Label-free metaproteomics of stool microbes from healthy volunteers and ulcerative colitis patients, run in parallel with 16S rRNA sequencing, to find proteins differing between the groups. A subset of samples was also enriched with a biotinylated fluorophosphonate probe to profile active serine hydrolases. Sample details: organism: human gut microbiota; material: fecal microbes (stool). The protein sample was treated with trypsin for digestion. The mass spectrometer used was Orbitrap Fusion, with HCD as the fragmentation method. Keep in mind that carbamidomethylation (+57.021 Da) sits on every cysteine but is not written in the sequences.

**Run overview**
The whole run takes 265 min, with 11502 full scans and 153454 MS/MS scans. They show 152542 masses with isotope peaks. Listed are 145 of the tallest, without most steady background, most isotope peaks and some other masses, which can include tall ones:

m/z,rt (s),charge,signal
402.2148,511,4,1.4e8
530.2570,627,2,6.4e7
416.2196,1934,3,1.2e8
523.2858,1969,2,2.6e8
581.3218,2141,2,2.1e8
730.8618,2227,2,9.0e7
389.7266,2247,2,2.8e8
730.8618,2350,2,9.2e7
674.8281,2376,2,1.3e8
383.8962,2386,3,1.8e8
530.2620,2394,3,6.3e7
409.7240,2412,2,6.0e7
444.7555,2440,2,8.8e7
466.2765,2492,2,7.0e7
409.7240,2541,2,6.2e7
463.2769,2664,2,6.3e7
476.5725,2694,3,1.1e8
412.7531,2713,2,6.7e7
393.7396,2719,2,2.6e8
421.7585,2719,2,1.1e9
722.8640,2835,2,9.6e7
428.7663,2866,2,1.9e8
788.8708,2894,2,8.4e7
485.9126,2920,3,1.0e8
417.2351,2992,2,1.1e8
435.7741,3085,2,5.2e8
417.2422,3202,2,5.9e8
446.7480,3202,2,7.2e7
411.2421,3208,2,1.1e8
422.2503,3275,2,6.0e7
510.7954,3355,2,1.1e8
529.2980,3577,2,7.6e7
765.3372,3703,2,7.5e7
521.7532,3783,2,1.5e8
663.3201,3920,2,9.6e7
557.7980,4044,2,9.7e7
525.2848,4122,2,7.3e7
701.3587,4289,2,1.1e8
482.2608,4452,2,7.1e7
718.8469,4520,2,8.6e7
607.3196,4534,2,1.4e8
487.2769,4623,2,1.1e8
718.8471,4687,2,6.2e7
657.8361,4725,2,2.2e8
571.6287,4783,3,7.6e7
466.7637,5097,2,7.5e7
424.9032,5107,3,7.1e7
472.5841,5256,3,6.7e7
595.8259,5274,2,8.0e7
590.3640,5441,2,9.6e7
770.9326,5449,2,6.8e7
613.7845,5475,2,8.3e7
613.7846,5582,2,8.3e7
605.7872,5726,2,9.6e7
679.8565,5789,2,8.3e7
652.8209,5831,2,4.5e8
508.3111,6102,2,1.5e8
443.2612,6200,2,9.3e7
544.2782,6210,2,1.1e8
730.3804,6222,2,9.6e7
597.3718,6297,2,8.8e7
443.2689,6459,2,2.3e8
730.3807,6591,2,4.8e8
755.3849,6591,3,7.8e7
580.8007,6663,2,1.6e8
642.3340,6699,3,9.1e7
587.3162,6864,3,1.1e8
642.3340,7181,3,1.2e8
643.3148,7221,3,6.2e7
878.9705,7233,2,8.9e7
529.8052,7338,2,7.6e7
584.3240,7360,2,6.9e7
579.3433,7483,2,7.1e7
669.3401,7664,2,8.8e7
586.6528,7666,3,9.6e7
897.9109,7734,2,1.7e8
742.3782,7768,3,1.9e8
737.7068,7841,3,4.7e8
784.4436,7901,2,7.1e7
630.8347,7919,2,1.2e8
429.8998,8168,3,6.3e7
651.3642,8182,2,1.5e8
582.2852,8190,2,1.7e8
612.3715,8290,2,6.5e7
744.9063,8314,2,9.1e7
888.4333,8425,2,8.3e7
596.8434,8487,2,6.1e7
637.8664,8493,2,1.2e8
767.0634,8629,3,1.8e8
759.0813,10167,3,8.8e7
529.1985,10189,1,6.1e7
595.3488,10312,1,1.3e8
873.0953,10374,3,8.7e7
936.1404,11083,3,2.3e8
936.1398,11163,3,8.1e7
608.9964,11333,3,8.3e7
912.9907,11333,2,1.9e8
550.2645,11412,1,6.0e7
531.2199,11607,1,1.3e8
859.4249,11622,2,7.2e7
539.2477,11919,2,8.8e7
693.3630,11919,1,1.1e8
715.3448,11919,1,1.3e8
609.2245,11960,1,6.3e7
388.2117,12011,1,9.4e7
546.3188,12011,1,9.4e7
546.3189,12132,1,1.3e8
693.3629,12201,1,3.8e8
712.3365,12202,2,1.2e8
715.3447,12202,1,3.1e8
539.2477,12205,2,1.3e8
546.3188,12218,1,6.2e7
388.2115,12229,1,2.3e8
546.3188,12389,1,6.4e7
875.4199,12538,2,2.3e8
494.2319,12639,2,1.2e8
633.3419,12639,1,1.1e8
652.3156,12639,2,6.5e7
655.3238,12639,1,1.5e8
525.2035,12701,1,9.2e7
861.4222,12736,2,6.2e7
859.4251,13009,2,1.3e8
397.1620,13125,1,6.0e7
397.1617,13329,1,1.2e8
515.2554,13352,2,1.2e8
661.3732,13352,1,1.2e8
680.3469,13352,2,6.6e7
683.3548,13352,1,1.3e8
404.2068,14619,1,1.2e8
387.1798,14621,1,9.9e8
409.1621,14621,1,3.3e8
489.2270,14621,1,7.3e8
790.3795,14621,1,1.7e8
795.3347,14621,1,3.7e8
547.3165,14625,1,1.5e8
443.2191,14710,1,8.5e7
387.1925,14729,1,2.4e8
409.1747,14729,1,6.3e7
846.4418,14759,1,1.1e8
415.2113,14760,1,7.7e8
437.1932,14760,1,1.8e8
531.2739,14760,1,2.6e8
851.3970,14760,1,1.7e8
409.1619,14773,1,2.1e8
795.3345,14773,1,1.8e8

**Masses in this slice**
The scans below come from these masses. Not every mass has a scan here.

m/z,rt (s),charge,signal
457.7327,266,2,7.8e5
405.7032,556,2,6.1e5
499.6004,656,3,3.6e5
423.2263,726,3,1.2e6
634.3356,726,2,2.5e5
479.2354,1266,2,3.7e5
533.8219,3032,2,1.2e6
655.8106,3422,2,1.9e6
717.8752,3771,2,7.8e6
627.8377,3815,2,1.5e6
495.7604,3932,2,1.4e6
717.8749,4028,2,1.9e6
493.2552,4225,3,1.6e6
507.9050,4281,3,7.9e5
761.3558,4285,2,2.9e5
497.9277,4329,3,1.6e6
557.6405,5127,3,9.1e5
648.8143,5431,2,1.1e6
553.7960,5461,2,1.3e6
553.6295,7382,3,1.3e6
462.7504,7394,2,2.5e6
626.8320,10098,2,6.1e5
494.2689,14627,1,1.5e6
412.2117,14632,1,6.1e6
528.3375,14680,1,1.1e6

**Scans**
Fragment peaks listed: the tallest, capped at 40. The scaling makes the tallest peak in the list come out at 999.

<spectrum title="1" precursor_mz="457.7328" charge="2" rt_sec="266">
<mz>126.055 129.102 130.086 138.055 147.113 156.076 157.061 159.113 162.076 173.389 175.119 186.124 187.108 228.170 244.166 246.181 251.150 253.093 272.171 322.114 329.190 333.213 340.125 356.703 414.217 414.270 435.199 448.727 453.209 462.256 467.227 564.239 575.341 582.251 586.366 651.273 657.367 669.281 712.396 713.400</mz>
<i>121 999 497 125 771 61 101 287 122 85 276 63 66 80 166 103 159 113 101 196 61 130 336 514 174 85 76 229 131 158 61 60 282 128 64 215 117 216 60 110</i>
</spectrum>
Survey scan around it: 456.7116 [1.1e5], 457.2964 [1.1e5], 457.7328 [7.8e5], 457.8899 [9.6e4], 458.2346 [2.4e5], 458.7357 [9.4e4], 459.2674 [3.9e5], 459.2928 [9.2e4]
Labelled peaks:
| m/z | ion |
|---|---|
| 147.11 | y1 +K |
| 246.18 | y2 +V |
| 333.21 | y3 +S |
| 462.26 | y4 +E |
| 575.34 | y5 +L |
| 712.40 | y6 +H |
| 356.70 | y6²⁺ |
| 414.22 | y7²⁺ +D |
| 340.13 | b3 +SDH |
| 453.21 | b4 +L |
| 582.25 | b5 +E |
| 669.28 | b6 +S |
| 129.10 | y1-H2O |
| 130.09 | y1-NH3 |
| 228.17 | y2-H2O |
| 322.11 | b3-H2O |
| 435.20 | b4-H2O |
| 564.24 | b5-H2O |
| 651.27 | b6-H2O |
| 448.73 | precursor-H2O²⁺ |
| 159.11 | SV-CO internal |
| 187.11 | SV internal |
| 251.15 | HL internal |
| 253.09 | DH internal |
| 467.23 | HLES internal |
Call: SDHLESVK (0.99)

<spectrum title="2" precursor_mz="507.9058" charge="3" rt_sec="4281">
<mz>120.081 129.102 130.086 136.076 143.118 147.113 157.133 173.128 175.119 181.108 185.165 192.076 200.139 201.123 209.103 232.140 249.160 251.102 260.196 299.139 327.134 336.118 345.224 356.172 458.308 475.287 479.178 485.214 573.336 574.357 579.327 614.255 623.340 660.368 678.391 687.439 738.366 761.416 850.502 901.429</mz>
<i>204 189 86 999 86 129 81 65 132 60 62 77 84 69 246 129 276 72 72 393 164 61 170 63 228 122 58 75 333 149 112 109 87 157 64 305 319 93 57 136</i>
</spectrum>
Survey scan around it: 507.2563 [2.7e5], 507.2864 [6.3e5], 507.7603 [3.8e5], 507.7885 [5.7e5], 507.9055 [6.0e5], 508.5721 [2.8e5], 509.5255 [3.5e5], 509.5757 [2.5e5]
Labelled peaks:
| m/z | ion |
|---|---|
| 175.12 | y1 +R |
| 232.14 | y2 +G |
| 345.22 | y3 +L |
| 458.31 | y4 +L |
| 573.34 | y5 +D |
| 660.37 | y6 +S |
| 761.42 | y7 +T |
| 209.10 | b2 +AH |
| 356.17 | b3 +F |
| 485.21 | b4 +E |
| 614.26 | b5 +E |
| 181.11 | a2 |
| 120.08 | immonium F |
Call: AHFEEM[Oxidation]TSDLLGR (0.99)

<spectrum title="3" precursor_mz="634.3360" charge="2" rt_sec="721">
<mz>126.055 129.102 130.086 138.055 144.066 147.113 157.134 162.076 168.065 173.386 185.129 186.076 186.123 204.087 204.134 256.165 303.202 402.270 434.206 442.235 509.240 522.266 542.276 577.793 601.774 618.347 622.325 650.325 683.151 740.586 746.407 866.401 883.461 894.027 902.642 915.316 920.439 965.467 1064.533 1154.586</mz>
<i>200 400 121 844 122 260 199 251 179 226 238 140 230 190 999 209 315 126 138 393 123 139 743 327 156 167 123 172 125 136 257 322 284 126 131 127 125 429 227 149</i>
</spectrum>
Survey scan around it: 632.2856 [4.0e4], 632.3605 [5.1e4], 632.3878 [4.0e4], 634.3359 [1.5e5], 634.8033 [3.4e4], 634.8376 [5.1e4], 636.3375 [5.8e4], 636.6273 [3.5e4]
Labelled peaks:
| m/z | ion |
|---|---|
| 147.11 | y1 +K |
| 204.13 | y2 +G |
| 303.20 | y3 +V |
| 402.27 | y4 +V |
| 618.35 | y6 +SE |
| 746.41 | y7 +Q |
| 883.46 | y8 +H |
| 442.24 | y8²⁺ |
| 542.28 | y10²⁺ +AE |
| 1154.59 | y11 +A |
| 577.79 | y11²⁺ |
| 185.13 | b2 +LA |
| 256.17 | b3 +A |
| 522.27 | b5 +EH |
| 650.33 | b6 +Q |
| 866.40 | b8 +SE |
| 965.47 | b9 +V |
| 1064.53 | b10 +V |
| 129.10 | y1-H2O |
| 130.09 | y1-NH3 |
| 186.12 | y2-H2O |
| 157.13 | a2 |
Call: LAAEHQSEVVGK (0.99)

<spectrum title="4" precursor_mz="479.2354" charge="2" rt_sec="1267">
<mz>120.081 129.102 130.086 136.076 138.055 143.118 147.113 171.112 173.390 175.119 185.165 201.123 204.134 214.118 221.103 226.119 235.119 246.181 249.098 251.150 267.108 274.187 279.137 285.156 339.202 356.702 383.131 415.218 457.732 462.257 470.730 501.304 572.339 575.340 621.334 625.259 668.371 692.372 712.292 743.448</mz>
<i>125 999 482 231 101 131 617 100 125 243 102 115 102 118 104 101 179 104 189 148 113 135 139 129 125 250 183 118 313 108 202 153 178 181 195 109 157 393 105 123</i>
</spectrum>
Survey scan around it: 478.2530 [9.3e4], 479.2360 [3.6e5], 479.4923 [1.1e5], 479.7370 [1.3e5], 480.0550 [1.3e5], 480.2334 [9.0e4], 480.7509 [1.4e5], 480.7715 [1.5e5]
Relative to scan 1, this peptide measures about 43.01 Da heavier. Shared peaks include that scan's y1, y2, y4, y5 and y6²⁺. Moved by the same mass: that scan's b3 to 383.13, b5 to 625.26, b6 to 712.29.
Labelled peaks:
| m/z | ion |
|---|---|
| 147.11 | y1 +K |
| 246.18 | y2 +V |
| 462.26 | y4 +ES |
| 575.34 | y5 +L |
| 356.70 | y6²⁺ +H |
| 383.13 | b3 +[Carbamyl]-SDH |
| 625.26 | b5 +LE |
| 712.29 | b6 +S |
| 129.10 | y1-H2O |
| 130.09 | y1-NH3 |
Call: [Carbamyl]-SDHLESVK (0.85)

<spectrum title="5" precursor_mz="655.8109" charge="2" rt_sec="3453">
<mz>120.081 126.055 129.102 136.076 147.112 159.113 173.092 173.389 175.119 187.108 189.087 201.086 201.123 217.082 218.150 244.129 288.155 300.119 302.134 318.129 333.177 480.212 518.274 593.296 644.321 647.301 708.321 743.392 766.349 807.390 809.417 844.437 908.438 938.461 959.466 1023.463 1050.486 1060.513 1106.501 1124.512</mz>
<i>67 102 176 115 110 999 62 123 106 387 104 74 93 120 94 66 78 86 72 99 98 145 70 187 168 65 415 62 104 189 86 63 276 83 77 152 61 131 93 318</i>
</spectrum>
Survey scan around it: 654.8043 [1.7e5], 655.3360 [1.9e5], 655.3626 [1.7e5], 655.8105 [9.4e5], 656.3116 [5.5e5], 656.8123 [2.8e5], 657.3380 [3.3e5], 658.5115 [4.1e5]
Labelled peaks:
| m/z | ion |
|---|---|
| 147.11 | y1 +K |
| 218.15 | y2 +A |
| 333.18 | y3 +D |
| 480.21 | y4 +M[Oxidation] |
| 593.30 | y5 +I |
| 708.32 | y6 +D |
| 807.39 | y7 +V |
| 908.44 | y8 +T |
| 1023.46 | y9 +D |
| 1124.51 | y10 +T |
| 187.11 | b2 +SV |
| 288.16 | b3 +T |
| 129.10 | y1-H2O |
| 201.12 | y2-NH3 |
| 644.32 | y6-CH4SO |
| 743.39 | y7-CH4SO |
| 844.44 | y8-CH4SO |
| 959.47 | y9-CH4SO |
| 1060.51 | y10-CH4SO |
| 1106.50 | y10-H2O |
| 159.11 | a2 |
| 647.30 | precursor-NH3²⁺ |
| 189.09 | TD-CO internal |
| 217.08 | TD internal |
| 300.12 | TDT-H2O internal |
| 318.13 | TDT internal |
Call: SVTDTVDIM[Oxidation]DAK (0.99)

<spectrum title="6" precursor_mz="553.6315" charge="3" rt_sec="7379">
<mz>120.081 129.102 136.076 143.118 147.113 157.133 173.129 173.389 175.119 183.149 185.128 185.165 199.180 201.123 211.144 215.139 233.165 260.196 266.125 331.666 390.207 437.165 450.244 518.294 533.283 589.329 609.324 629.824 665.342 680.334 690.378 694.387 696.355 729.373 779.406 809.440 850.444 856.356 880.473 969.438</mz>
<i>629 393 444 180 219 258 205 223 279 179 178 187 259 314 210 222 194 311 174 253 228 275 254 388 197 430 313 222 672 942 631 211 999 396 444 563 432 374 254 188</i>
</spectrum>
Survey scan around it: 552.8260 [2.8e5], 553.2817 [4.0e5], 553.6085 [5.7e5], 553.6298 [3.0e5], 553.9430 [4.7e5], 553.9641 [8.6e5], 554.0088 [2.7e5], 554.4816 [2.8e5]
Labelled peaks:
| m/z | ion |
|---|---|
| 147.11 | y1 +K |
| 260.20 | y2 +I |
| 609.32 | y5 +SFD |
| 696.36 | y6 +S |
| 809.44 | y7 +I |
| 880.47 | y8 +A |
| 266.13 | b2 +HQ |
| 450.24 | b4 +AL |
| 680.33 | b6 +TE |
| 779.41 | b7 +V |
| 390.21 | b7²⁺ |
| 850.44 | b8 +A |
| 129.10 | y1-H2O |
| 533.28 | b5-H2O |
| 331.67 | b6-H2O²⁺ |
| 157.13 | AL-CO internal |
| 173.13 | IS-CO internal |
| 185.13 | AL internal |
| 201.12 | IS internal |
| 215.14 | LT internal |
| 437.17 | SSFD internal |
| 120.08 | immonium F |
Call: HQALTEVAISSFDIK (0.99)

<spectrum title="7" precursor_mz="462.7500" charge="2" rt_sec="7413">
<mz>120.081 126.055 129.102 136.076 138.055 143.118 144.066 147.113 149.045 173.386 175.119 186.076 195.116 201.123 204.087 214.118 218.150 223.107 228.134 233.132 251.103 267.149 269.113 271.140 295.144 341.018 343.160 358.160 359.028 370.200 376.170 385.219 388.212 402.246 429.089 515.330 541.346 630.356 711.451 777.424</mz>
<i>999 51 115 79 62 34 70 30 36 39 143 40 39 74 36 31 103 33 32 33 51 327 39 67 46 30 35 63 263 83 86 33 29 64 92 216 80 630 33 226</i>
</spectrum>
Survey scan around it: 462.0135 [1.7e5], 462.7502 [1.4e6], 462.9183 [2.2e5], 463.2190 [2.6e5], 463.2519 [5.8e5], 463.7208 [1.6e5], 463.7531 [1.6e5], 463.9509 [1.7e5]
Labelled peaks:
| m/z | ion |
|---|---|
| 175.12 | y1 +R |
| 402.25 | y3 +NL |
| 515.33 | y4 +I |
| 630.36 | y5 +D |
| 777.42 | y6 +F |
| 295.14 | b2 +FF |
| 385.22 | y3-NH3 |
| 267.15 | a2 |
| 228.13 | IN internal |
| 343.16 | DIN internal |
| 120.08 | immonium F |
Call: FFDINLR (0.99)

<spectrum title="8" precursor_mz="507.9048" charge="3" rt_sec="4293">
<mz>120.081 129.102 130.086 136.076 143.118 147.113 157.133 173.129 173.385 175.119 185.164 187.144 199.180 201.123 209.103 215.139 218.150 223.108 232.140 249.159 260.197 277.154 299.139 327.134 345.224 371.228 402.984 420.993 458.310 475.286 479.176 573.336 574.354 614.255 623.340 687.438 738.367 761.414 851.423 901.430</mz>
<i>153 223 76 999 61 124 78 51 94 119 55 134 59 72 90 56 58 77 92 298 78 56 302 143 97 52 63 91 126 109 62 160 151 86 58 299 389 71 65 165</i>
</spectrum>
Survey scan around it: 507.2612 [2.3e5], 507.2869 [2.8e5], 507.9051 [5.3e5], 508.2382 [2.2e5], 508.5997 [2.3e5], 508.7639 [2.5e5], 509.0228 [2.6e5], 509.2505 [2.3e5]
The same precursor as scan 2 and at about the same time. Shared peaks include that scan's b2, b5, y1, y2, y3, y4, y5 and y7.
Labelled peaks:
| m/z | ion |
|---|---|
| 175.12 | y1 +R |
| 232.14 | y2 +G |
| 345.22 | y3 +L |
| 458.31 | y4 +L |
| 573.34 | y5 +D |
| 761.41 | y7 +TS |
| 209.10 | b2 +AH |
| 614.26 | b5 +FEE |
| 120.08 | immonium F |
Call: AHFEEM[Oxidation]TSDLLGR (0.99)

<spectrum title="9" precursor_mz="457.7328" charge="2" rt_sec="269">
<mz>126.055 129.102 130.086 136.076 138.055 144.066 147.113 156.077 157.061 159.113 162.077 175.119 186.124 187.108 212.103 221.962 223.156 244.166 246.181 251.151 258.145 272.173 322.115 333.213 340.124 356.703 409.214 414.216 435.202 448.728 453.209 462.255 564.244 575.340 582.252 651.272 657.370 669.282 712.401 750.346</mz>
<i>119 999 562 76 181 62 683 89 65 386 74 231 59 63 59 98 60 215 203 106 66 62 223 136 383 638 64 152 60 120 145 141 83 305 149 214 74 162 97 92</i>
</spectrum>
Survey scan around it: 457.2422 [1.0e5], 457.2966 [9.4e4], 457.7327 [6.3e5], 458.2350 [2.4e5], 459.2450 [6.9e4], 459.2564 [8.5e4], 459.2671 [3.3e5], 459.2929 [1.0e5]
The same precursor as scan 1 and at about the same time. Shared peaks include scan 1's y1, y2, y3, y4, y5, y6, y6²⁺ and y7²⁺.
Labelled peaks:
| m/z | ion |
|---|---|
| 147.11 | y1 +K |
| 246.18 | y2 +V |
| 333.21 | y3 +S |
| 462.26 | y4 +E |
| 575.34 | y5 +L |
| 712.40 | y6 +H |
| 356.70 | y6²⁺ |
| 414.22 | y7²⁺ +D |
| 340.12 | b3 +SDH |
| 453.21 | b4 +L |
| 582.25 | b5 +E |
| 669.28 | b6 +S |
| 129.10 | y1-H2O |
| 130.09 | y1-NH3 |
| 322.12 | b3-H2O |
| 435.20 | b4-H2O |
| 564.24 | b5-H2O |
| 651.27 | b6-H2O |
| 750.35 | b7-H2O |
| 448.73 | precursor-H2O²⁺ |
| 159.11 | SV-CO internal |
| 187.11 | SV internal |
| 223.16 | HL-CO internal |
| 251.15 | HL internal |
Call: SDHLESVK (0.99)

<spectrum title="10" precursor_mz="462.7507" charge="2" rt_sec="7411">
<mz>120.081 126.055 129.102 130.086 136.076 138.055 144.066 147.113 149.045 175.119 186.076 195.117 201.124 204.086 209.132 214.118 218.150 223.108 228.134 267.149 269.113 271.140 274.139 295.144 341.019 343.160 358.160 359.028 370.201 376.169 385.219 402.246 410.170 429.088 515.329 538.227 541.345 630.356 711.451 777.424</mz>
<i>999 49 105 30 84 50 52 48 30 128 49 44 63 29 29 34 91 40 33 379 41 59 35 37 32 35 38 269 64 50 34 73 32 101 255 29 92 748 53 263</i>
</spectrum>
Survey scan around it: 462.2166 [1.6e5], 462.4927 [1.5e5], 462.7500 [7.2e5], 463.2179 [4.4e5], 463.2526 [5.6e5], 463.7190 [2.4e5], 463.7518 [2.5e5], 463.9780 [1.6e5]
The same precursor as scan 7 and at about the same time. Recurring here: that scan's b2, y1, y3, y4, y5 and y6.
Labelled peaks:
| m/z | ion |
|---|---|
| 175.12 | y1 +R |
| 402.25 | y3 +NL |
| 515.33 | y4 +I |
| 630.36 | y5 +D |
| 777.42 | y6 +F |
| 295.14 | b2 +FF |
| 410.17 | b3 +D |
| 385.22 | y3-NH3 |
| 267.15 | a2 |
| 228.13 | IN internal |
| 343.16 | DIN internal |
| 120.08 | immonium F |
Call: FFDINLR (0.99)

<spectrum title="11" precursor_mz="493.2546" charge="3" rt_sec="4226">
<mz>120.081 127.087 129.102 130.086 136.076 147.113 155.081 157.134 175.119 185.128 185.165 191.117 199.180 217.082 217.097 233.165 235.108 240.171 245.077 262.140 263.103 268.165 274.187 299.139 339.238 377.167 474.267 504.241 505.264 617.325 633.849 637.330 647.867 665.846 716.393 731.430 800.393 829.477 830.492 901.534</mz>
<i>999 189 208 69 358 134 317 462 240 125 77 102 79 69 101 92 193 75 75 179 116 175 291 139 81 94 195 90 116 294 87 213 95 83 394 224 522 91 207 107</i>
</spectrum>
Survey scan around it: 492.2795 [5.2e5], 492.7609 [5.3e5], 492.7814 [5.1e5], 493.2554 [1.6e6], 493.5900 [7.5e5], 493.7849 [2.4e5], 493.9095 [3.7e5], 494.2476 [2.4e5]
Labelled peaks:
| m/z | ion |
|---|---|
| 147.11 | y1 +K |
| 262.14 | y2 +D |
| 377.17 | y3 +D |
| 505.26 | y4 +K |
| 731.43 | y6 +II |
| 830.49 | y7 +V |
| 901.53 | y8 +A |
| 665.85 | y12²⁺ |
| 263.10 | b2 +FD |
| 129.10 | y1-H2O |
| 130.09 | y1-NH3 |
| 235.11 | a2 |
| 120.08 | immonium F |
Call: FDENAAVIIKDDK (0.70) / FDENAAVLIKDDK (0.25)

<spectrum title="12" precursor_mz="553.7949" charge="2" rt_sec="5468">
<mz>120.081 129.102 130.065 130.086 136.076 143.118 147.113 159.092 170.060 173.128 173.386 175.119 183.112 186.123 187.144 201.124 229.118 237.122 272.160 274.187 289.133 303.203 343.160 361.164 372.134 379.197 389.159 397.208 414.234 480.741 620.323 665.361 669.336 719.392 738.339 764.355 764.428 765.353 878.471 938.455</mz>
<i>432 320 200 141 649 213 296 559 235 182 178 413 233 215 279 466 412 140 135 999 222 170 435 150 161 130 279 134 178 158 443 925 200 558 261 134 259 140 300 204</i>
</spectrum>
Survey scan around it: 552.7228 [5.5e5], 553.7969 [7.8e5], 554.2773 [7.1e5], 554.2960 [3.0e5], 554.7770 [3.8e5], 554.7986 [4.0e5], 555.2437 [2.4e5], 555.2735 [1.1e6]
Labelled peaks:
| m/z | ion |
|---|---|
| 175.12 | y1 +R |
| 274.19 | y2 +V |
| 665.36 | y5 +LYD |
| 764.43 | y6 +V |
| 878.47 | y7 +N |
| 229.12 | b2 +LD |
| 343.16 | b3 +N |
| 201.12 | a2 |
| 136.08 | immonium Y |
Call: LDNVLYDVR (0.99)

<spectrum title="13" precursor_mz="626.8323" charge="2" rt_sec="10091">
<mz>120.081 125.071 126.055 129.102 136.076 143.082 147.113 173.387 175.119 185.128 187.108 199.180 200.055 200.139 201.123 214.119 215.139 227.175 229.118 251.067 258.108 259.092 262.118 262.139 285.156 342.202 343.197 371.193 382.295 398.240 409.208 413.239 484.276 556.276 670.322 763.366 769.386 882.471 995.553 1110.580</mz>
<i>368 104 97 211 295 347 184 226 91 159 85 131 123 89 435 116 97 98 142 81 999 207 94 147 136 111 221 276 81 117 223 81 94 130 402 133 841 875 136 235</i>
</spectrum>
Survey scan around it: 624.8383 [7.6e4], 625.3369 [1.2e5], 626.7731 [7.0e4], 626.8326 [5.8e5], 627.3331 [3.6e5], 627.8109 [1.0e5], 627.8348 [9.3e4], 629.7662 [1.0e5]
Labelled peaks:
| m/z | ion |
|---|---|
| 147.11 | y1 +K |
| 262.14 | y2 +D |
| 409.21 | y3 +F |
| 556.28 | y4 +F |
| 670.32 | y5 +N |
| 769.39 | y6 +V |
| 882.47 | y7 +L |
| 995.55 | y8 +I |
| 1110.58 | y9 +D |
| 143.08 | b2 +AA |
| 258.11 | b3 +D |
| 371.19 | b4 +I |
| 484.28 | b5 +L |
| 129.10 | y1-H2O |
| 125.07 | b2-H2O |
| 343.20 | a4 |
| 199.18 | IL-CO internal |
| 201.12 | DI-CO internal |
| 214.12 | VN internal |
| 227.18 | IL internal |
| 229.12 | DI internal |
| 262.12 | NF internal |
| 342.20 | DIL internal |
| 413.24 | ADIL internal |
| 120.08 | immonium F |
Call: AADILVNFFDK (0.99)

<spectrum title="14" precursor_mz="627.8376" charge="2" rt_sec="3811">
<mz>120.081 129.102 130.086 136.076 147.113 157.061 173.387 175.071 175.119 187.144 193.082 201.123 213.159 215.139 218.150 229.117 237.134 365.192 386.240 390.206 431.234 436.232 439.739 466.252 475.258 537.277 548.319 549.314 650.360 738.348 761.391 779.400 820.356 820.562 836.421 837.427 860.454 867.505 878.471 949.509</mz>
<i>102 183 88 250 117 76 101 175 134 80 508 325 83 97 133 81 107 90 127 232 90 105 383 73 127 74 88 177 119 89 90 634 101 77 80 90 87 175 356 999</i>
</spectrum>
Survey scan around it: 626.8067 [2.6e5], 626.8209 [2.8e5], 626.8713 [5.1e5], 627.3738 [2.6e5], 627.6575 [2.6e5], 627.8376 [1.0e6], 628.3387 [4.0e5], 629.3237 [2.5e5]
Labelled peaks:
| m/z | ion |
|---|---|
| 193.08 | y2 +SS |
| 237.13 | b2 +VH |
| 365.19 | b3 +Q |
| 436.23 | b4 +A |
| 549.31 | b5 +L |
| 650.36 | b6 +T |
| 779.40 | b7 +E |
| 390.21 | b7²⁺ |
| 878.47 | b8 +V |
| 439.74 | b8²⁺ |
| 949.51 | b9 +A |
| 475.26 | b9²⁺ |
| 175.07 | y2-H2O |
| 761.39 | b7-H2O |
| 860.45 | b8-H2O |
| 466.25 | b9-H2O²⁺ |
| 187.14 | LT-CO internal |
| 201.12 | IS internal |
| 215.14 | LT internal |
| 229.12 | EV internal |
Call: VHQALTEVAISS (0.99)

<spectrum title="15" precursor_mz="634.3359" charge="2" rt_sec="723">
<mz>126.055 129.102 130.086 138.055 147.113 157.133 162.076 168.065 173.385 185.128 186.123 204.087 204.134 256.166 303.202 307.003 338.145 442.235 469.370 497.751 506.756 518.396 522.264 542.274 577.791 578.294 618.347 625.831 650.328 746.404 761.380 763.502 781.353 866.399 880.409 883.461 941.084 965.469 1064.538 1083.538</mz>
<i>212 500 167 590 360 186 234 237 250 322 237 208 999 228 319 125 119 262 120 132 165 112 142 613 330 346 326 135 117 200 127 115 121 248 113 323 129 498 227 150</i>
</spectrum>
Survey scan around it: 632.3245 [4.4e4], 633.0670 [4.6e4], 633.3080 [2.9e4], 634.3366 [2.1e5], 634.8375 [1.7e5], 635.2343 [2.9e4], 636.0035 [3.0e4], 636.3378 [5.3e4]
The same precursor as scan 3 and at about the same time. Shared peaks include that scan's y2, y3, y6, y7, y8, y8²⁺, y10²⁺ and y11²⁺.
Labelled peaks:
| m/z | ion |
|---|---|
| 147.11 | y1 +K |
| 204.13 | y2 +G |
| 303.20 | y3 +V |
| 618.35 | y6 +SEV |
| 746.40 | y7 +Q |
| 883.46 | y8 +H |
| 442.24 | y8²⁺ |
| 506.76 | y9²⁺ +E |
| 1083.54 | y10 +A |
| 542.27 | y10²⁺ |
| 577.79 | y11²⁺ +A |
| 185.13 | b2 +LA |
| 256.17 | b3 +A |
| 522.26 | b5 +EH |
| 650.33 | b6 +Q |
| 866.40 | b8 +SE |
| 965.47 | b9 +V |
| 1064.54 | b10 +V |
| 129.10 | y1-H2O |
| 130.09 | y1-NH3 |
| 186.12 | y2-H2O |
| 497.75 | y9-H2O²⁺ |
| 157.13 | a2 |
| 338.15 | AEH internal |
| 578.29 | y11²⁺ iso1 |
Call: LAAEHQSEVVGK (0.99)

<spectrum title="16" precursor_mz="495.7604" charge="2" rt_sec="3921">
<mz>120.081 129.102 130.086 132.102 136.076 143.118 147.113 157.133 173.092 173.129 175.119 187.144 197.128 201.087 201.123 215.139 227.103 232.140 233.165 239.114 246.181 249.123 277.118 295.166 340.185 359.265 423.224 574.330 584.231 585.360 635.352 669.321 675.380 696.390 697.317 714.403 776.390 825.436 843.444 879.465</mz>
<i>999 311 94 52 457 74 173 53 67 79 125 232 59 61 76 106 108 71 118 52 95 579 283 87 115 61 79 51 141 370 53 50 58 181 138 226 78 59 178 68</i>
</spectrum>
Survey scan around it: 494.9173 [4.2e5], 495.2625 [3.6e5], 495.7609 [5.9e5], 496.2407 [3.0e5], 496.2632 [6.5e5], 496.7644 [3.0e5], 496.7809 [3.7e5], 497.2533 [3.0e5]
Labelled peaks:
| m/z | ion |
|---|---|
| 147.11 | y1 +K |
| 246.18 | y2 +V |
| 359.27 | y3 +I |
| 585.36 | y5 +PE |
| 714.40 | y6 +E |
| 843.44 | y7 +E |
| 277.12 | b2 +FE |
| 129.10 | y1-H2O |
| 130.09 | y1-NH3 |
| 696.39 | y6-H2O |
| 825.44 | y7-H2O |
| 249.12 | a2 |
| 227.10 | EP internal |
| 340.19 | PEI internal |
| 120.08 | immonium F |
Call: FEEPEIVK (0.99)

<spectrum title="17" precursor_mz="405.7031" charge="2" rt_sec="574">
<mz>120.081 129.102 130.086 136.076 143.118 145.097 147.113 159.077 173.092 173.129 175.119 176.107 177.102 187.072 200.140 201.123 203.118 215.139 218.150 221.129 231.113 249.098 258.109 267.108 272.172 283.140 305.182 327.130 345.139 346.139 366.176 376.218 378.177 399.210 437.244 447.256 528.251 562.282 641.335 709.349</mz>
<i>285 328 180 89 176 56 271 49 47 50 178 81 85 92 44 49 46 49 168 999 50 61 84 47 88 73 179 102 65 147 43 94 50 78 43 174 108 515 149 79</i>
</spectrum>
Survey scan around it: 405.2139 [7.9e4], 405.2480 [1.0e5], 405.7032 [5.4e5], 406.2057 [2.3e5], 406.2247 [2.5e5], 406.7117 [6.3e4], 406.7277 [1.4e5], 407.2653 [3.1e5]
Labelled peaks:
| m/z | ion |
|---|---|
| 147.11 | y1 +K |
| 218.15 | y2 +A |
| 305.18 | y3 +S |
| 376.22 | y4 +A |
| 447.26 | y5 +A |
| 562.28 | y6 +D |
| 709.35 | y7 +F |
| 129.10 | y1-H2O |
| 130.09 | y1-NH3 |
| 200.14 | y2-H2O |
| 201.12 | y2-NH3 |
| 231.11 | b2-H2O |
| 346.14 | b3-H2O |
| 221.13 | a2 |
| 159.08 | AS internal |
| 187.07 | DA internal |
| 258.11 | DAA internal |
| 345.14 | DAAS internal |
| 120.08 | immonium F |
Call: TFDAASAK (0.99)

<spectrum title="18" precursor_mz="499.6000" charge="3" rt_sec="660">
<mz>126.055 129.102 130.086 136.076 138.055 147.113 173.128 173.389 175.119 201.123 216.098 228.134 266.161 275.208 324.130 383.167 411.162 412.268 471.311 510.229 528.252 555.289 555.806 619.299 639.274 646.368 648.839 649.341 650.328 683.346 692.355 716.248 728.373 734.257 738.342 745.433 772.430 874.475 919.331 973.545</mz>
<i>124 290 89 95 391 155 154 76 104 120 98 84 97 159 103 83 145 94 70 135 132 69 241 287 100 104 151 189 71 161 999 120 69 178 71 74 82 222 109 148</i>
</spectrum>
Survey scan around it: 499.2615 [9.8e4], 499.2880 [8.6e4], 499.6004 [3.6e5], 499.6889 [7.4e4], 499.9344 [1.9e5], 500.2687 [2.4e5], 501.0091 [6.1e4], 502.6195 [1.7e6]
Labelled peaks:
| m/z | ion |
|---|---|
| 147.11 | y1 +K |
| 275.21 | y2 +K |
| 412.27 | y3 +H |
| 646.37 | y5 +YA |
| 745.43 | y6 +V |
| 874.48 | y7 +E |
| 973.55 | y8 +V |
| 555.81 | y9²⁺ +H |
| 648.84 | y11²⁺ +GE |
| 692.36 | y12²⁺ +S |
| 201.12 | b2 +IS |
| 129.10 | y1-H2O |
| 130.09 | y1-NH3 |
| 683.35 | y12-H2O²⁺ |
| 173.13 | a2 |
| 266.16 | HK internal |
| 324.13 | GEH internal |
| 411.16 | SGEH internal |
| 136.08 | immonium Y |
| 649.34 | y11²⁺ iso1 |
Call: ISGEHVEVYAHKK (0.99)

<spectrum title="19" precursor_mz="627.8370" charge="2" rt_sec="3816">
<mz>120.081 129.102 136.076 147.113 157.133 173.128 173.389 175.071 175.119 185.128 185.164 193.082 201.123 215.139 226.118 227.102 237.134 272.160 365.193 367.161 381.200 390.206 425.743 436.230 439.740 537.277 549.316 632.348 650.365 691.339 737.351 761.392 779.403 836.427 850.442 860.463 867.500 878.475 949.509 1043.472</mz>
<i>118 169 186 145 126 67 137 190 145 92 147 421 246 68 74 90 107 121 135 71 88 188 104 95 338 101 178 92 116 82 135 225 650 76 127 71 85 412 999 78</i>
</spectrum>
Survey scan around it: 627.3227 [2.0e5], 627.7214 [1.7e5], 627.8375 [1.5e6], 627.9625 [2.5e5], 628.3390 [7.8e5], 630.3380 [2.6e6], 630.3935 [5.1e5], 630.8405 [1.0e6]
Same precursor as scan 14 and at about the same time. The peaks in common include scan 14's b5, b6, b7, b7²⁺, b8, b8²⁺, b9 and y2.
Labelled peaks:
| m/z | ion |
|---|---|
| 193.08 | y2 +SS |
| 237.13 | b2 +VH |
| 365.19 | b3 +Q |
| 436.23 | b4 +A |
| 549.32 | b5 +L |
| 650.37 | b6 +T |
| 779.40 | b7 +E |
| 390.21 | b7²⁺ |
| 878.48 | b8 +V |
| 439.74 | b8²⁺ |
| 949.51 | b9 +A |
| 175.07 | y2-H2O |
| 632.35 | b6-H2O |
| 761.39 | b7-H2O |
| 381.20 | b7-H2O²⁺ |
| 860.46 | b8-H2O |
| 157.13 | AL-CO internal |
| 173.13 | IS-CO internal |
| 185.13 | AL internal |
| 201.12 | IS internal |
| 215.14 | LT internal |
| 272.16 | AIS internal |
Call: VHQALTEVAISS (0.99)

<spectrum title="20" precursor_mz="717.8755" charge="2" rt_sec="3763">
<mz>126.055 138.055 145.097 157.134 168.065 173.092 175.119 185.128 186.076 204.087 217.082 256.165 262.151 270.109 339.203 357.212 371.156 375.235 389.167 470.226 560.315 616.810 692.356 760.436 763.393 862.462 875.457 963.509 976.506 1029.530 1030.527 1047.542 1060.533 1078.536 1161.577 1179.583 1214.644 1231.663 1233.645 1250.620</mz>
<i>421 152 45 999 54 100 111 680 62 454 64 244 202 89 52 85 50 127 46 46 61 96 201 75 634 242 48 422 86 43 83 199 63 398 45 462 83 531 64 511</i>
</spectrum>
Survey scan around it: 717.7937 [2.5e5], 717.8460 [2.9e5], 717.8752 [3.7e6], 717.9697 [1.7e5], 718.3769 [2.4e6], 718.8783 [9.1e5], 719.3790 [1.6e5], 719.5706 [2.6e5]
Labelled peaks:
| m/z | ion |
|---|---|
| 175.12 | y1 +R |
| 262.15 | y2 +S |
| 375.24 | y3 +L |
| 692.36 | y4 +N[HexNAc] |
| 763.39 | y5 +A |
| 862.46 | y6 +V |
| 963.51 | y7 +T |
| 1078.54 | y8 +D |
| 1179.58 | y9 +T |
| 1250.62 | y10 +A |
| 185.13 | b2 +AI |
| 256.17 | b3 +A |
| 357.21 | b4 +T |
| 1161.58 | y9-H2O |
| 616.81 | y10-H2O²⁺ |
| 339.20 | b4-H2O |
| 157.13 | a2 |
| 145.10 | AT-CO internal |
| 173.09 | AT internal |
| 217.08 | TD internal |
| 389.17 | AN[HexNAc] internal |
Call: AIATDTVAN[HexNAc]LSR (0.90)

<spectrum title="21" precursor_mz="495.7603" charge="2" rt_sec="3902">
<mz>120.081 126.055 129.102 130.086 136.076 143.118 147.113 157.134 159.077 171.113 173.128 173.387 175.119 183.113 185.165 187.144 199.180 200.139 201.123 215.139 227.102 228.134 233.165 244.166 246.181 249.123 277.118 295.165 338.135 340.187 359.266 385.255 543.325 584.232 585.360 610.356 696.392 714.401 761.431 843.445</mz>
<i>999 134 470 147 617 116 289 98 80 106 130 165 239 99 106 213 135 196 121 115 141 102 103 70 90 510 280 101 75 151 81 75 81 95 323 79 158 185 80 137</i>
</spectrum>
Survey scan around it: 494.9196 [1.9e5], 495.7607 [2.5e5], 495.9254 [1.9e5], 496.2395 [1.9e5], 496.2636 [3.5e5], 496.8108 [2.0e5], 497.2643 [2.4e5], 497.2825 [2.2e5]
Same precursor as scan 16 and at about the same time. Recurring here: scan 16's b2, y1, y2, y3, y5, y6 and y7.
Labelled peaks:
| m/z | ion |
|---|---|
| 147.11 | y1 +K |
| 246.18 | y2 +V |
| 359.27 | y3 +I |
| 585.36 | y5 +PE |
| 714.40 | y6 +E |
| 843.45 | y7 +E |
| 277.12 | b2 +FE |
| 129.10 | y1-H2O |
| 130.09 | y1-NH3 |
| 696.39 | y6-H2O |
| 249.12 | a2 |
| 227.10 | EP internal |
| 340.19 | PEI internal |
| 120.08 | immonium F |
Call: FEEPEIVK (0.99)

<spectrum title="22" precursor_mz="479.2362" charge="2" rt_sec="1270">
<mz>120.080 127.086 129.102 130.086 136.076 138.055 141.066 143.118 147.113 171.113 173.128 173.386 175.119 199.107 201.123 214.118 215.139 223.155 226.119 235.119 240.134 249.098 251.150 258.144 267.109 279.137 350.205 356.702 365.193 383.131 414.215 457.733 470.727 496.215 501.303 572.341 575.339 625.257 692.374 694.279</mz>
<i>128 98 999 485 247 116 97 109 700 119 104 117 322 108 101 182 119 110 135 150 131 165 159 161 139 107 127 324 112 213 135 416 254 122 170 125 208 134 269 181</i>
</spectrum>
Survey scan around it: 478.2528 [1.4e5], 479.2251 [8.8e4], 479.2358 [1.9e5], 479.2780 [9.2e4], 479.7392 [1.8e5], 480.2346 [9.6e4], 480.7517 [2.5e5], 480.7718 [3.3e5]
The same precursor as scan 4 and at about the same time. Shared peaks include scan 4's b3, b5, y1, y5 and y6²⁺.
Labelled peaks:
| m/z | ion |
|---|---|
| 147.11 | y1 +K |
| 575.34 | y5 |
| 356.70 | y6²⁺ +H |
| 414.22 | y7²⁺ +D |
| 383.13 | b3 +[Carbamyl]-SDH |
| 496.22 | b4 +L |
| 625.26 | b5 +E |
| 129.10 | y1-H2O |
| 130.09 | y1-NH3 |
| 694.28 | b6-H2O |
| 470.73 | precursor-NH3²⁺ |
Call: [Carbamyl]-SDHLESVK (0.85)

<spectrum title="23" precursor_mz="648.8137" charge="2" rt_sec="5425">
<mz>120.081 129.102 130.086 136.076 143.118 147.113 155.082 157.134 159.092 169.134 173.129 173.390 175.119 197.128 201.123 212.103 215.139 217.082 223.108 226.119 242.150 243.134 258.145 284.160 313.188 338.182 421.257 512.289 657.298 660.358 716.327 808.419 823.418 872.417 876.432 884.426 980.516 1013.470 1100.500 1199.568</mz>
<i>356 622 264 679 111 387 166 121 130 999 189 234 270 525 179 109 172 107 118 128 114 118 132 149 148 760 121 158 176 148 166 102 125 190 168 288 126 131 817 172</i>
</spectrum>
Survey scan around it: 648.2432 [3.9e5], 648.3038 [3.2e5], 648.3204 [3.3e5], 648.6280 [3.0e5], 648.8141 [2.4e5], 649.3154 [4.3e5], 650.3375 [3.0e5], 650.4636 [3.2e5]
Labelled peaks:
| m/z | ion |
|---|---|
| 175.12 | y1 +R |
| 338.18 | y2 +Y |
| 657.30 | y5 +GFD |
| 884.43 | y8 +GGI |
| 1013.47 | y9 +E |
| 1100.50 | y10 +S |
| 1199.57 | y11 +V |
| 197.13 | b2 +PV |
| 284.16 | b3 +S |
| 169.13 | a2 |
| 217.08 | SE internal |
| 120.08 | immonium F |
| 136.08 | immonium Y |
Call: PVSEGGIGFDYR (0.99)

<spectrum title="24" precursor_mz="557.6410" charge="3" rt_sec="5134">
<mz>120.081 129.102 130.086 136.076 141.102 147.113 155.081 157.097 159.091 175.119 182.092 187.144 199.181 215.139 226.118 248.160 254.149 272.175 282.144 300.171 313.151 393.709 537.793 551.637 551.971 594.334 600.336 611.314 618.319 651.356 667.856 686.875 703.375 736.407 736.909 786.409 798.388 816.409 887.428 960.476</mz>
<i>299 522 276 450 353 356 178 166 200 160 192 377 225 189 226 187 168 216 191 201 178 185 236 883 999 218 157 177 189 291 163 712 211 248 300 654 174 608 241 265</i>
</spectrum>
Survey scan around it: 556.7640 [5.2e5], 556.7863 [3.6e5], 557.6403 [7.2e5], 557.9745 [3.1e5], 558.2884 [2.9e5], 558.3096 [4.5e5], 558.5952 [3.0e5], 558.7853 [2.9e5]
Labelled peaks:
| m/z | ion |
|---|---|
| 147.11 | y1 +K |
| 248.16 | y2 +T |
| 537.79 | y9²⁺ |
| 594.33 | y10²⁺ +L |
| 651.36 | y11²⁺ +N |
| 686.88 | y12²⁺ +A |
| 736.41 | y13²⁺ +V |
| 129.10 | y1-H2O |
| 130.09 | y1-NH3 |
| 182.09 | b2-H2O |
| 282.14 | b3-NH3 |
| 611.31 | b11-H2O²⁺ |
| 667.86 | b12-H2O²⁺ |
| 703.38 | b13-H2O²⁺ |
| 551.64 | precursor-H2O³⁺ |
| 551.97 | precursor-H2O³⁺ iso1 |
| 736.91 | y13²⁺ iso1 |
Call: QAVANLIDREELATK (0.99)

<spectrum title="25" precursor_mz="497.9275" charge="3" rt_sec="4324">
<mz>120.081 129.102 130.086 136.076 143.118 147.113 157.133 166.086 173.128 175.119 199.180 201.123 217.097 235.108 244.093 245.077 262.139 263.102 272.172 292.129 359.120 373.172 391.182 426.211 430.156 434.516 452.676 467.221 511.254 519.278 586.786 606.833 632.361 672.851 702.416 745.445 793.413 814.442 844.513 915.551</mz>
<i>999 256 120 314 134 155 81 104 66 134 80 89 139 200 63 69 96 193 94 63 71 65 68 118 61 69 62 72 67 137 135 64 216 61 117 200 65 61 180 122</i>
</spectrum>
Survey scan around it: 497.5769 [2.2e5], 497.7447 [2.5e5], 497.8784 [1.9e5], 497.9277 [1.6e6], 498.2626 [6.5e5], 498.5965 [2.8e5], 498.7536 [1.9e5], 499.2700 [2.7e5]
Labelled peaks: no ion series assigned
Call: no confident match

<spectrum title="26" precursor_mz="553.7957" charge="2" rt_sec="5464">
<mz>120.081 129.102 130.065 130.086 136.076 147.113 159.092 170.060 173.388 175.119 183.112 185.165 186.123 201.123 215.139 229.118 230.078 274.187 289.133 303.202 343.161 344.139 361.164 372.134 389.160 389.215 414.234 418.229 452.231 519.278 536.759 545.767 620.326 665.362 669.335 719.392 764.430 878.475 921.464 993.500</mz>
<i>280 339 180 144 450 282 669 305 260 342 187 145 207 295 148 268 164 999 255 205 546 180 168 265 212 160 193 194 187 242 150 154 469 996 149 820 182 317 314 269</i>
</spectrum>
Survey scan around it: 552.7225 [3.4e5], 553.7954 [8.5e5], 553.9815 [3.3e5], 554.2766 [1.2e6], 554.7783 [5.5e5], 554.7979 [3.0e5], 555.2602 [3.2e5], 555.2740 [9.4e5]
Same precursor as scan 12 and at about the same time. Recurring here: that scan's b2, b3, y1, y2, y5, y6 and y7.
Labelled peaks:
| m/z | ion |
|---|---|
| 175.12 | y1 +R |
| 274.19 | y2 +V |
| 389.22 | y3 +D |
| 665.36 | y5 +LY |
| 764.43 | y6 +V |
| 878.48 | y7 +N |
| 993.50 | y8 +D |
| 229.12 | b2 +LD |
| 343.16 | b3 +N |
| 201.12 | a2 |
| 136.08 | immonium Y |
Call: LDNVLYDVR (0.99)

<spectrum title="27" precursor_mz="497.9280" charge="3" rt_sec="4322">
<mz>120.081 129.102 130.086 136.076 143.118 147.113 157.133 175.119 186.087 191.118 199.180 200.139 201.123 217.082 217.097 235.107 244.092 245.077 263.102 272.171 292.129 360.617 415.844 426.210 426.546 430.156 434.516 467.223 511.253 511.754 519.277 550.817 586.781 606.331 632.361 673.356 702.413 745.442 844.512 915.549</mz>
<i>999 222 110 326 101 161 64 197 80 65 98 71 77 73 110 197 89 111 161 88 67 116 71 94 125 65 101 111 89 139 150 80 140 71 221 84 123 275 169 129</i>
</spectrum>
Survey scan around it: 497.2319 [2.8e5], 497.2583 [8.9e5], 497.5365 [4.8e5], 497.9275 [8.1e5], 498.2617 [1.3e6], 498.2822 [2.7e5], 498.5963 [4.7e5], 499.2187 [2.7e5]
Labelled peaks: no ion series assigned
Call: unassigned

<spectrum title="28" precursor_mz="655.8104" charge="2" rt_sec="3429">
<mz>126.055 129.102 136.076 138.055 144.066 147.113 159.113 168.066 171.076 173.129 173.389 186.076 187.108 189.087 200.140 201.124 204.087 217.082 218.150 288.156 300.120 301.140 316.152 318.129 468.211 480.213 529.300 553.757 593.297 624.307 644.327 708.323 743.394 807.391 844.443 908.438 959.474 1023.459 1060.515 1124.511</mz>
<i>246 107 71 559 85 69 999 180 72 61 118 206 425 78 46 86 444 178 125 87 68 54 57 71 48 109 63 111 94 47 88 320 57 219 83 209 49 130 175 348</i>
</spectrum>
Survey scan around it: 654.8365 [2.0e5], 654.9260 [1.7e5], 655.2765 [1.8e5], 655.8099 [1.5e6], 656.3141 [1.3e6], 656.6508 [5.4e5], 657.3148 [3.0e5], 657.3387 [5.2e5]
The same precursor as scan 5 and at about the same time. The peaks in common include scan 5's y2, y4, y5, y6, y7, y8, y9 and y10.
Labelled peaks:
| m/z | ion |
|---|---|
| 147.11 | y1 +K |
| 218.15 | y2 +A |
| 480.21 | y4 +M[Oxidation]D |
| 593.30 | y5 +I |
| 708.32 | y6 +D |
| 807.39 | y7 +V |
| 908.44 | y8 +T |
| 1023.46 | y9 +D |
| 1124.51 | y10 +T |
| 187.11 | b2 +SV |
| 288.16 | b3 +T |
| 129.10 | y1-H2O |
| 200.14 | y2-H2O |
| 201.12 | y2-NH3 |
| 316.15 | y3-NH3 |
| 529.30 | y5-CH4SO |
| 644.33 | y6-CH4SO |
| 743.39 | y7-CH4SO |
| 844.44 | y8-CH4SO |
| 959.47 | y9-CH4SO |
| 1060.52 | y10-CH4SO |
| 553.76 | y10-H2O²⁺ |
| 159.11 | a2 |
| 189.09 | TD-CO internal |
| 217.08 | TD internal |
| 300.12 | TDT-H2O internal |
| 318.13 | TDT internal |
Call: SVTDTVDIM[Oxidation]DAK (0.99)

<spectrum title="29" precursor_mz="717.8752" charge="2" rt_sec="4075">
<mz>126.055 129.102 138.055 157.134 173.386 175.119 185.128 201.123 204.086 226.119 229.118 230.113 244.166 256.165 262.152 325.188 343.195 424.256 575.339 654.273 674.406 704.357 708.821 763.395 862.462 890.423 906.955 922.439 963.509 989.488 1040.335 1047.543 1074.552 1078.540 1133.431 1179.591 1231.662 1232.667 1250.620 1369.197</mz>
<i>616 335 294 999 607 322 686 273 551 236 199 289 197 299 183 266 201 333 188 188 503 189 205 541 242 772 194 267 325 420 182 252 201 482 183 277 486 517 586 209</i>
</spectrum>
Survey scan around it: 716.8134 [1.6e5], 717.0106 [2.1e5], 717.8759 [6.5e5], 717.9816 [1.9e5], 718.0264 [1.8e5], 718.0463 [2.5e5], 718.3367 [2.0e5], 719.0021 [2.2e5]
Same precursor as scan 20, but 5 min later. Recurring here: that scan's y1, y2, y5, y6, y7, y8, y9 and y10.
Labelled peaks:
| m/z | ion |
|---|---|
| 175.12 | y1 +R |
| 262.15 | y2 +S |
| 763.40 | y5 +AN[HexNAc]L |
| 862.46 | y6 +V |
| 963.51 | y7 +T |
| 1078.54 | y8 +D |
| 1179.59 | y9 +T |
| 1250.62 | y10 +A |
| 185.13 | b2 +AI |
| 256.17 | b3 +A |
| 157.13 | a2 |
Call: AIATDTVAN[HexNAc]LSR (0.85)

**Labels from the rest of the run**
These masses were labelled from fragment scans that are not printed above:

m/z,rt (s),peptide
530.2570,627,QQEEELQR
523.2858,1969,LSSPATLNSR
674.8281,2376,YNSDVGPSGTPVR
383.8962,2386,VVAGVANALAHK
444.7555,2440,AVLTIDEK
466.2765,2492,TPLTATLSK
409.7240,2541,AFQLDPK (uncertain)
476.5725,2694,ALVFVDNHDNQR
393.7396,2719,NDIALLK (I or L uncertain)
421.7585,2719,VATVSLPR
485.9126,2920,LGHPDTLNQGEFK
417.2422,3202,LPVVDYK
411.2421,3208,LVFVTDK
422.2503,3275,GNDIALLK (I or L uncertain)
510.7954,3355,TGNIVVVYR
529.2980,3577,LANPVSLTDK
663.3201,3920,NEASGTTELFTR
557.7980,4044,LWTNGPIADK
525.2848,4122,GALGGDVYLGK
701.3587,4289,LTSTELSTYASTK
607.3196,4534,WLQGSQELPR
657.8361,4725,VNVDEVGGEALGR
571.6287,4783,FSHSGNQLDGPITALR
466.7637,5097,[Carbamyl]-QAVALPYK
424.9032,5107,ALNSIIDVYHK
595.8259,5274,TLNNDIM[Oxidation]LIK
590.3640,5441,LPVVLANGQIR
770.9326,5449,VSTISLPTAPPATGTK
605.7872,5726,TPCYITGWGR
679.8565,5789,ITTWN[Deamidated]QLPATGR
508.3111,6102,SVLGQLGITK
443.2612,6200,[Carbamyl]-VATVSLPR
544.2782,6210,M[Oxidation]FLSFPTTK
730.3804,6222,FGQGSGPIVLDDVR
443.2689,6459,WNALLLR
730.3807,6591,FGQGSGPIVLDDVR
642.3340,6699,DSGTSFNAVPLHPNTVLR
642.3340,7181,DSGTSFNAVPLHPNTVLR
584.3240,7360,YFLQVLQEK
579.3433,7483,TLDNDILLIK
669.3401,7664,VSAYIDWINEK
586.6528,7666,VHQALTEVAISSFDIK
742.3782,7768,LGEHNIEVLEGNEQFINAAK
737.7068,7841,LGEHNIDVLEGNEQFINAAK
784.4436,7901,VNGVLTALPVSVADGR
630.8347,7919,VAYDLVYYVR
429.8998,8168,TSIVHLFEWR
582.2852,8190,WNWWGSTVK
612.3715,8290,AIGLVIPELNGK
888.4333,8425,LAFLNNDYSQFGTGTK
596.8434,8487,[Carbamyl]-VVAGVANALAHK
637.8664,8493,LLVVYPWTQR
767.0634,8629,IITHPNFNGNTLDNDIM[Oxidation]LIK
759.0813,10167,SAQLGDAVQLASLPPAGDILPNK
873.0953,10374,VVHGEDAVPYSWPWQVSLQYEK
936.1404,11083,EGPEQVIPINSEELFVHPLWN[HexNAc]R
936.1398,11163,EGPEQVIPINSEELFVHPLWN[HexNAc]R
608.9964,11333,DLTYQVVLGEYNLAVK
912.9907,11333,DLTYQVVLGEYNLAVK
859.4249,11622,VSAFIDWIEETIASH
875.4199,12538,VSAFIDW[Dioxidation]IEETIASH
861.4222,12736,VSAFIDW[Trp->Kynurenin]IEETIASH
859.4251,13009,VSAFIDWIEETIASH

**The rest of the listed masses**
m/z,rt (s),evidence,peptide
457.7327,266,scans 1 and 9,SDHLESVK
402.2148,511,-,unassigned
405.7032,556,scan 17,TFDAASAK
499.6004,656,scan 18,ISGEHVEVYAHKK
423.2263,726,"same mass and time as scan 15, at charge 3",LAAEHQSEVVGK
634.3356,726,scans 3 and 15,LAAEHQSEVVGK
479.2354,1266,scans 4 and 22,[Carbamyl]-SDHLESVK
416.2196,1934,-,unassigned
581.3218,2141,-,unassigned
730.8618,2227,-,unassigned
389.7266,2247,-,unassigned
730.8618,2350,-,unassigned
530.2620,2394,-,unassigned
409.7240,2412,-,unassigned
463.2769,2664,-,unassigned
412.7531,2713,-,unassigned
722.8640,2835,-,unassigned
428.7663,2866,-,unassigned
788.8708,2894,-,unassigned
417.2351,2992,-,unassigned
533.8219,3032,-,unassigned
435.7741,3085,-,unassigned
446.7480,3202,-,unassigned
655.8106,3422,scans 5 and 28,SVTDTVDIM[Oxidation]DAK
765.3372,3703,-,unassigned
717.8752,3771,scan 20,AIATDTVAN[HexNAc]LSR
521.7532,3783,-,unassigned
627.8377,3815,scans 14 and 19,VHQALTEVAISS
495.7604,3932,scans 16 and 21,FEEPEIVK
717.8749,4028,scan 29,AIATDTVAN[HexNAc]LSR
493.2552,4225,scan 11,FDENAAVIIKDDK (I or L uncertain)
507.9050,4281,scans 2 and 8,AHFEEM[Oxidation]TSDLLGR
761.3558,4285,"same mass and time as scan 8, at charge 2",AHFEEM[Oxidation]TSDLLGR
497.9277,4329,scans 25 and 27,unassigned
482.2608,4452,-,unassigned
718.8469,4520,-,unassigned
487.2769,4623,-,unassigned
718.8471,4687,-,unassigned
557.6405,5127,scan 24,QAVANLIDREELATK
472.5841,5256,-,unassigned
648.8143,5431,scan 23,PVSEGGIGFDYR
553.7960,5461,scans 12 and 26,LDNVLYDVR
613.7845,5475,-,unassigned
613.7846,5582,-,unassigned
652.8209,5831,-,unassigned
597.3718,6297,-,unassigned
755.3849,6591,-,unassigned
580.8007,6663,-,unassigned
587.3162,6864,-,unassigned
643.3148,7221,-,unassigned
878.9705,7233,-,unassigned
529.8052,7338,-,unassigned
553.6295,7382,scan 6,HQALTEVAISSFDIK
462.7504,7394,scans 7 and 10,FFDINLR
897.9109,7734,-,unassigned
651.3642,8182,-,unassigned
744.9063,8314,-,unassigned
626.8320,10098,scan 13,AADILVNFFDK
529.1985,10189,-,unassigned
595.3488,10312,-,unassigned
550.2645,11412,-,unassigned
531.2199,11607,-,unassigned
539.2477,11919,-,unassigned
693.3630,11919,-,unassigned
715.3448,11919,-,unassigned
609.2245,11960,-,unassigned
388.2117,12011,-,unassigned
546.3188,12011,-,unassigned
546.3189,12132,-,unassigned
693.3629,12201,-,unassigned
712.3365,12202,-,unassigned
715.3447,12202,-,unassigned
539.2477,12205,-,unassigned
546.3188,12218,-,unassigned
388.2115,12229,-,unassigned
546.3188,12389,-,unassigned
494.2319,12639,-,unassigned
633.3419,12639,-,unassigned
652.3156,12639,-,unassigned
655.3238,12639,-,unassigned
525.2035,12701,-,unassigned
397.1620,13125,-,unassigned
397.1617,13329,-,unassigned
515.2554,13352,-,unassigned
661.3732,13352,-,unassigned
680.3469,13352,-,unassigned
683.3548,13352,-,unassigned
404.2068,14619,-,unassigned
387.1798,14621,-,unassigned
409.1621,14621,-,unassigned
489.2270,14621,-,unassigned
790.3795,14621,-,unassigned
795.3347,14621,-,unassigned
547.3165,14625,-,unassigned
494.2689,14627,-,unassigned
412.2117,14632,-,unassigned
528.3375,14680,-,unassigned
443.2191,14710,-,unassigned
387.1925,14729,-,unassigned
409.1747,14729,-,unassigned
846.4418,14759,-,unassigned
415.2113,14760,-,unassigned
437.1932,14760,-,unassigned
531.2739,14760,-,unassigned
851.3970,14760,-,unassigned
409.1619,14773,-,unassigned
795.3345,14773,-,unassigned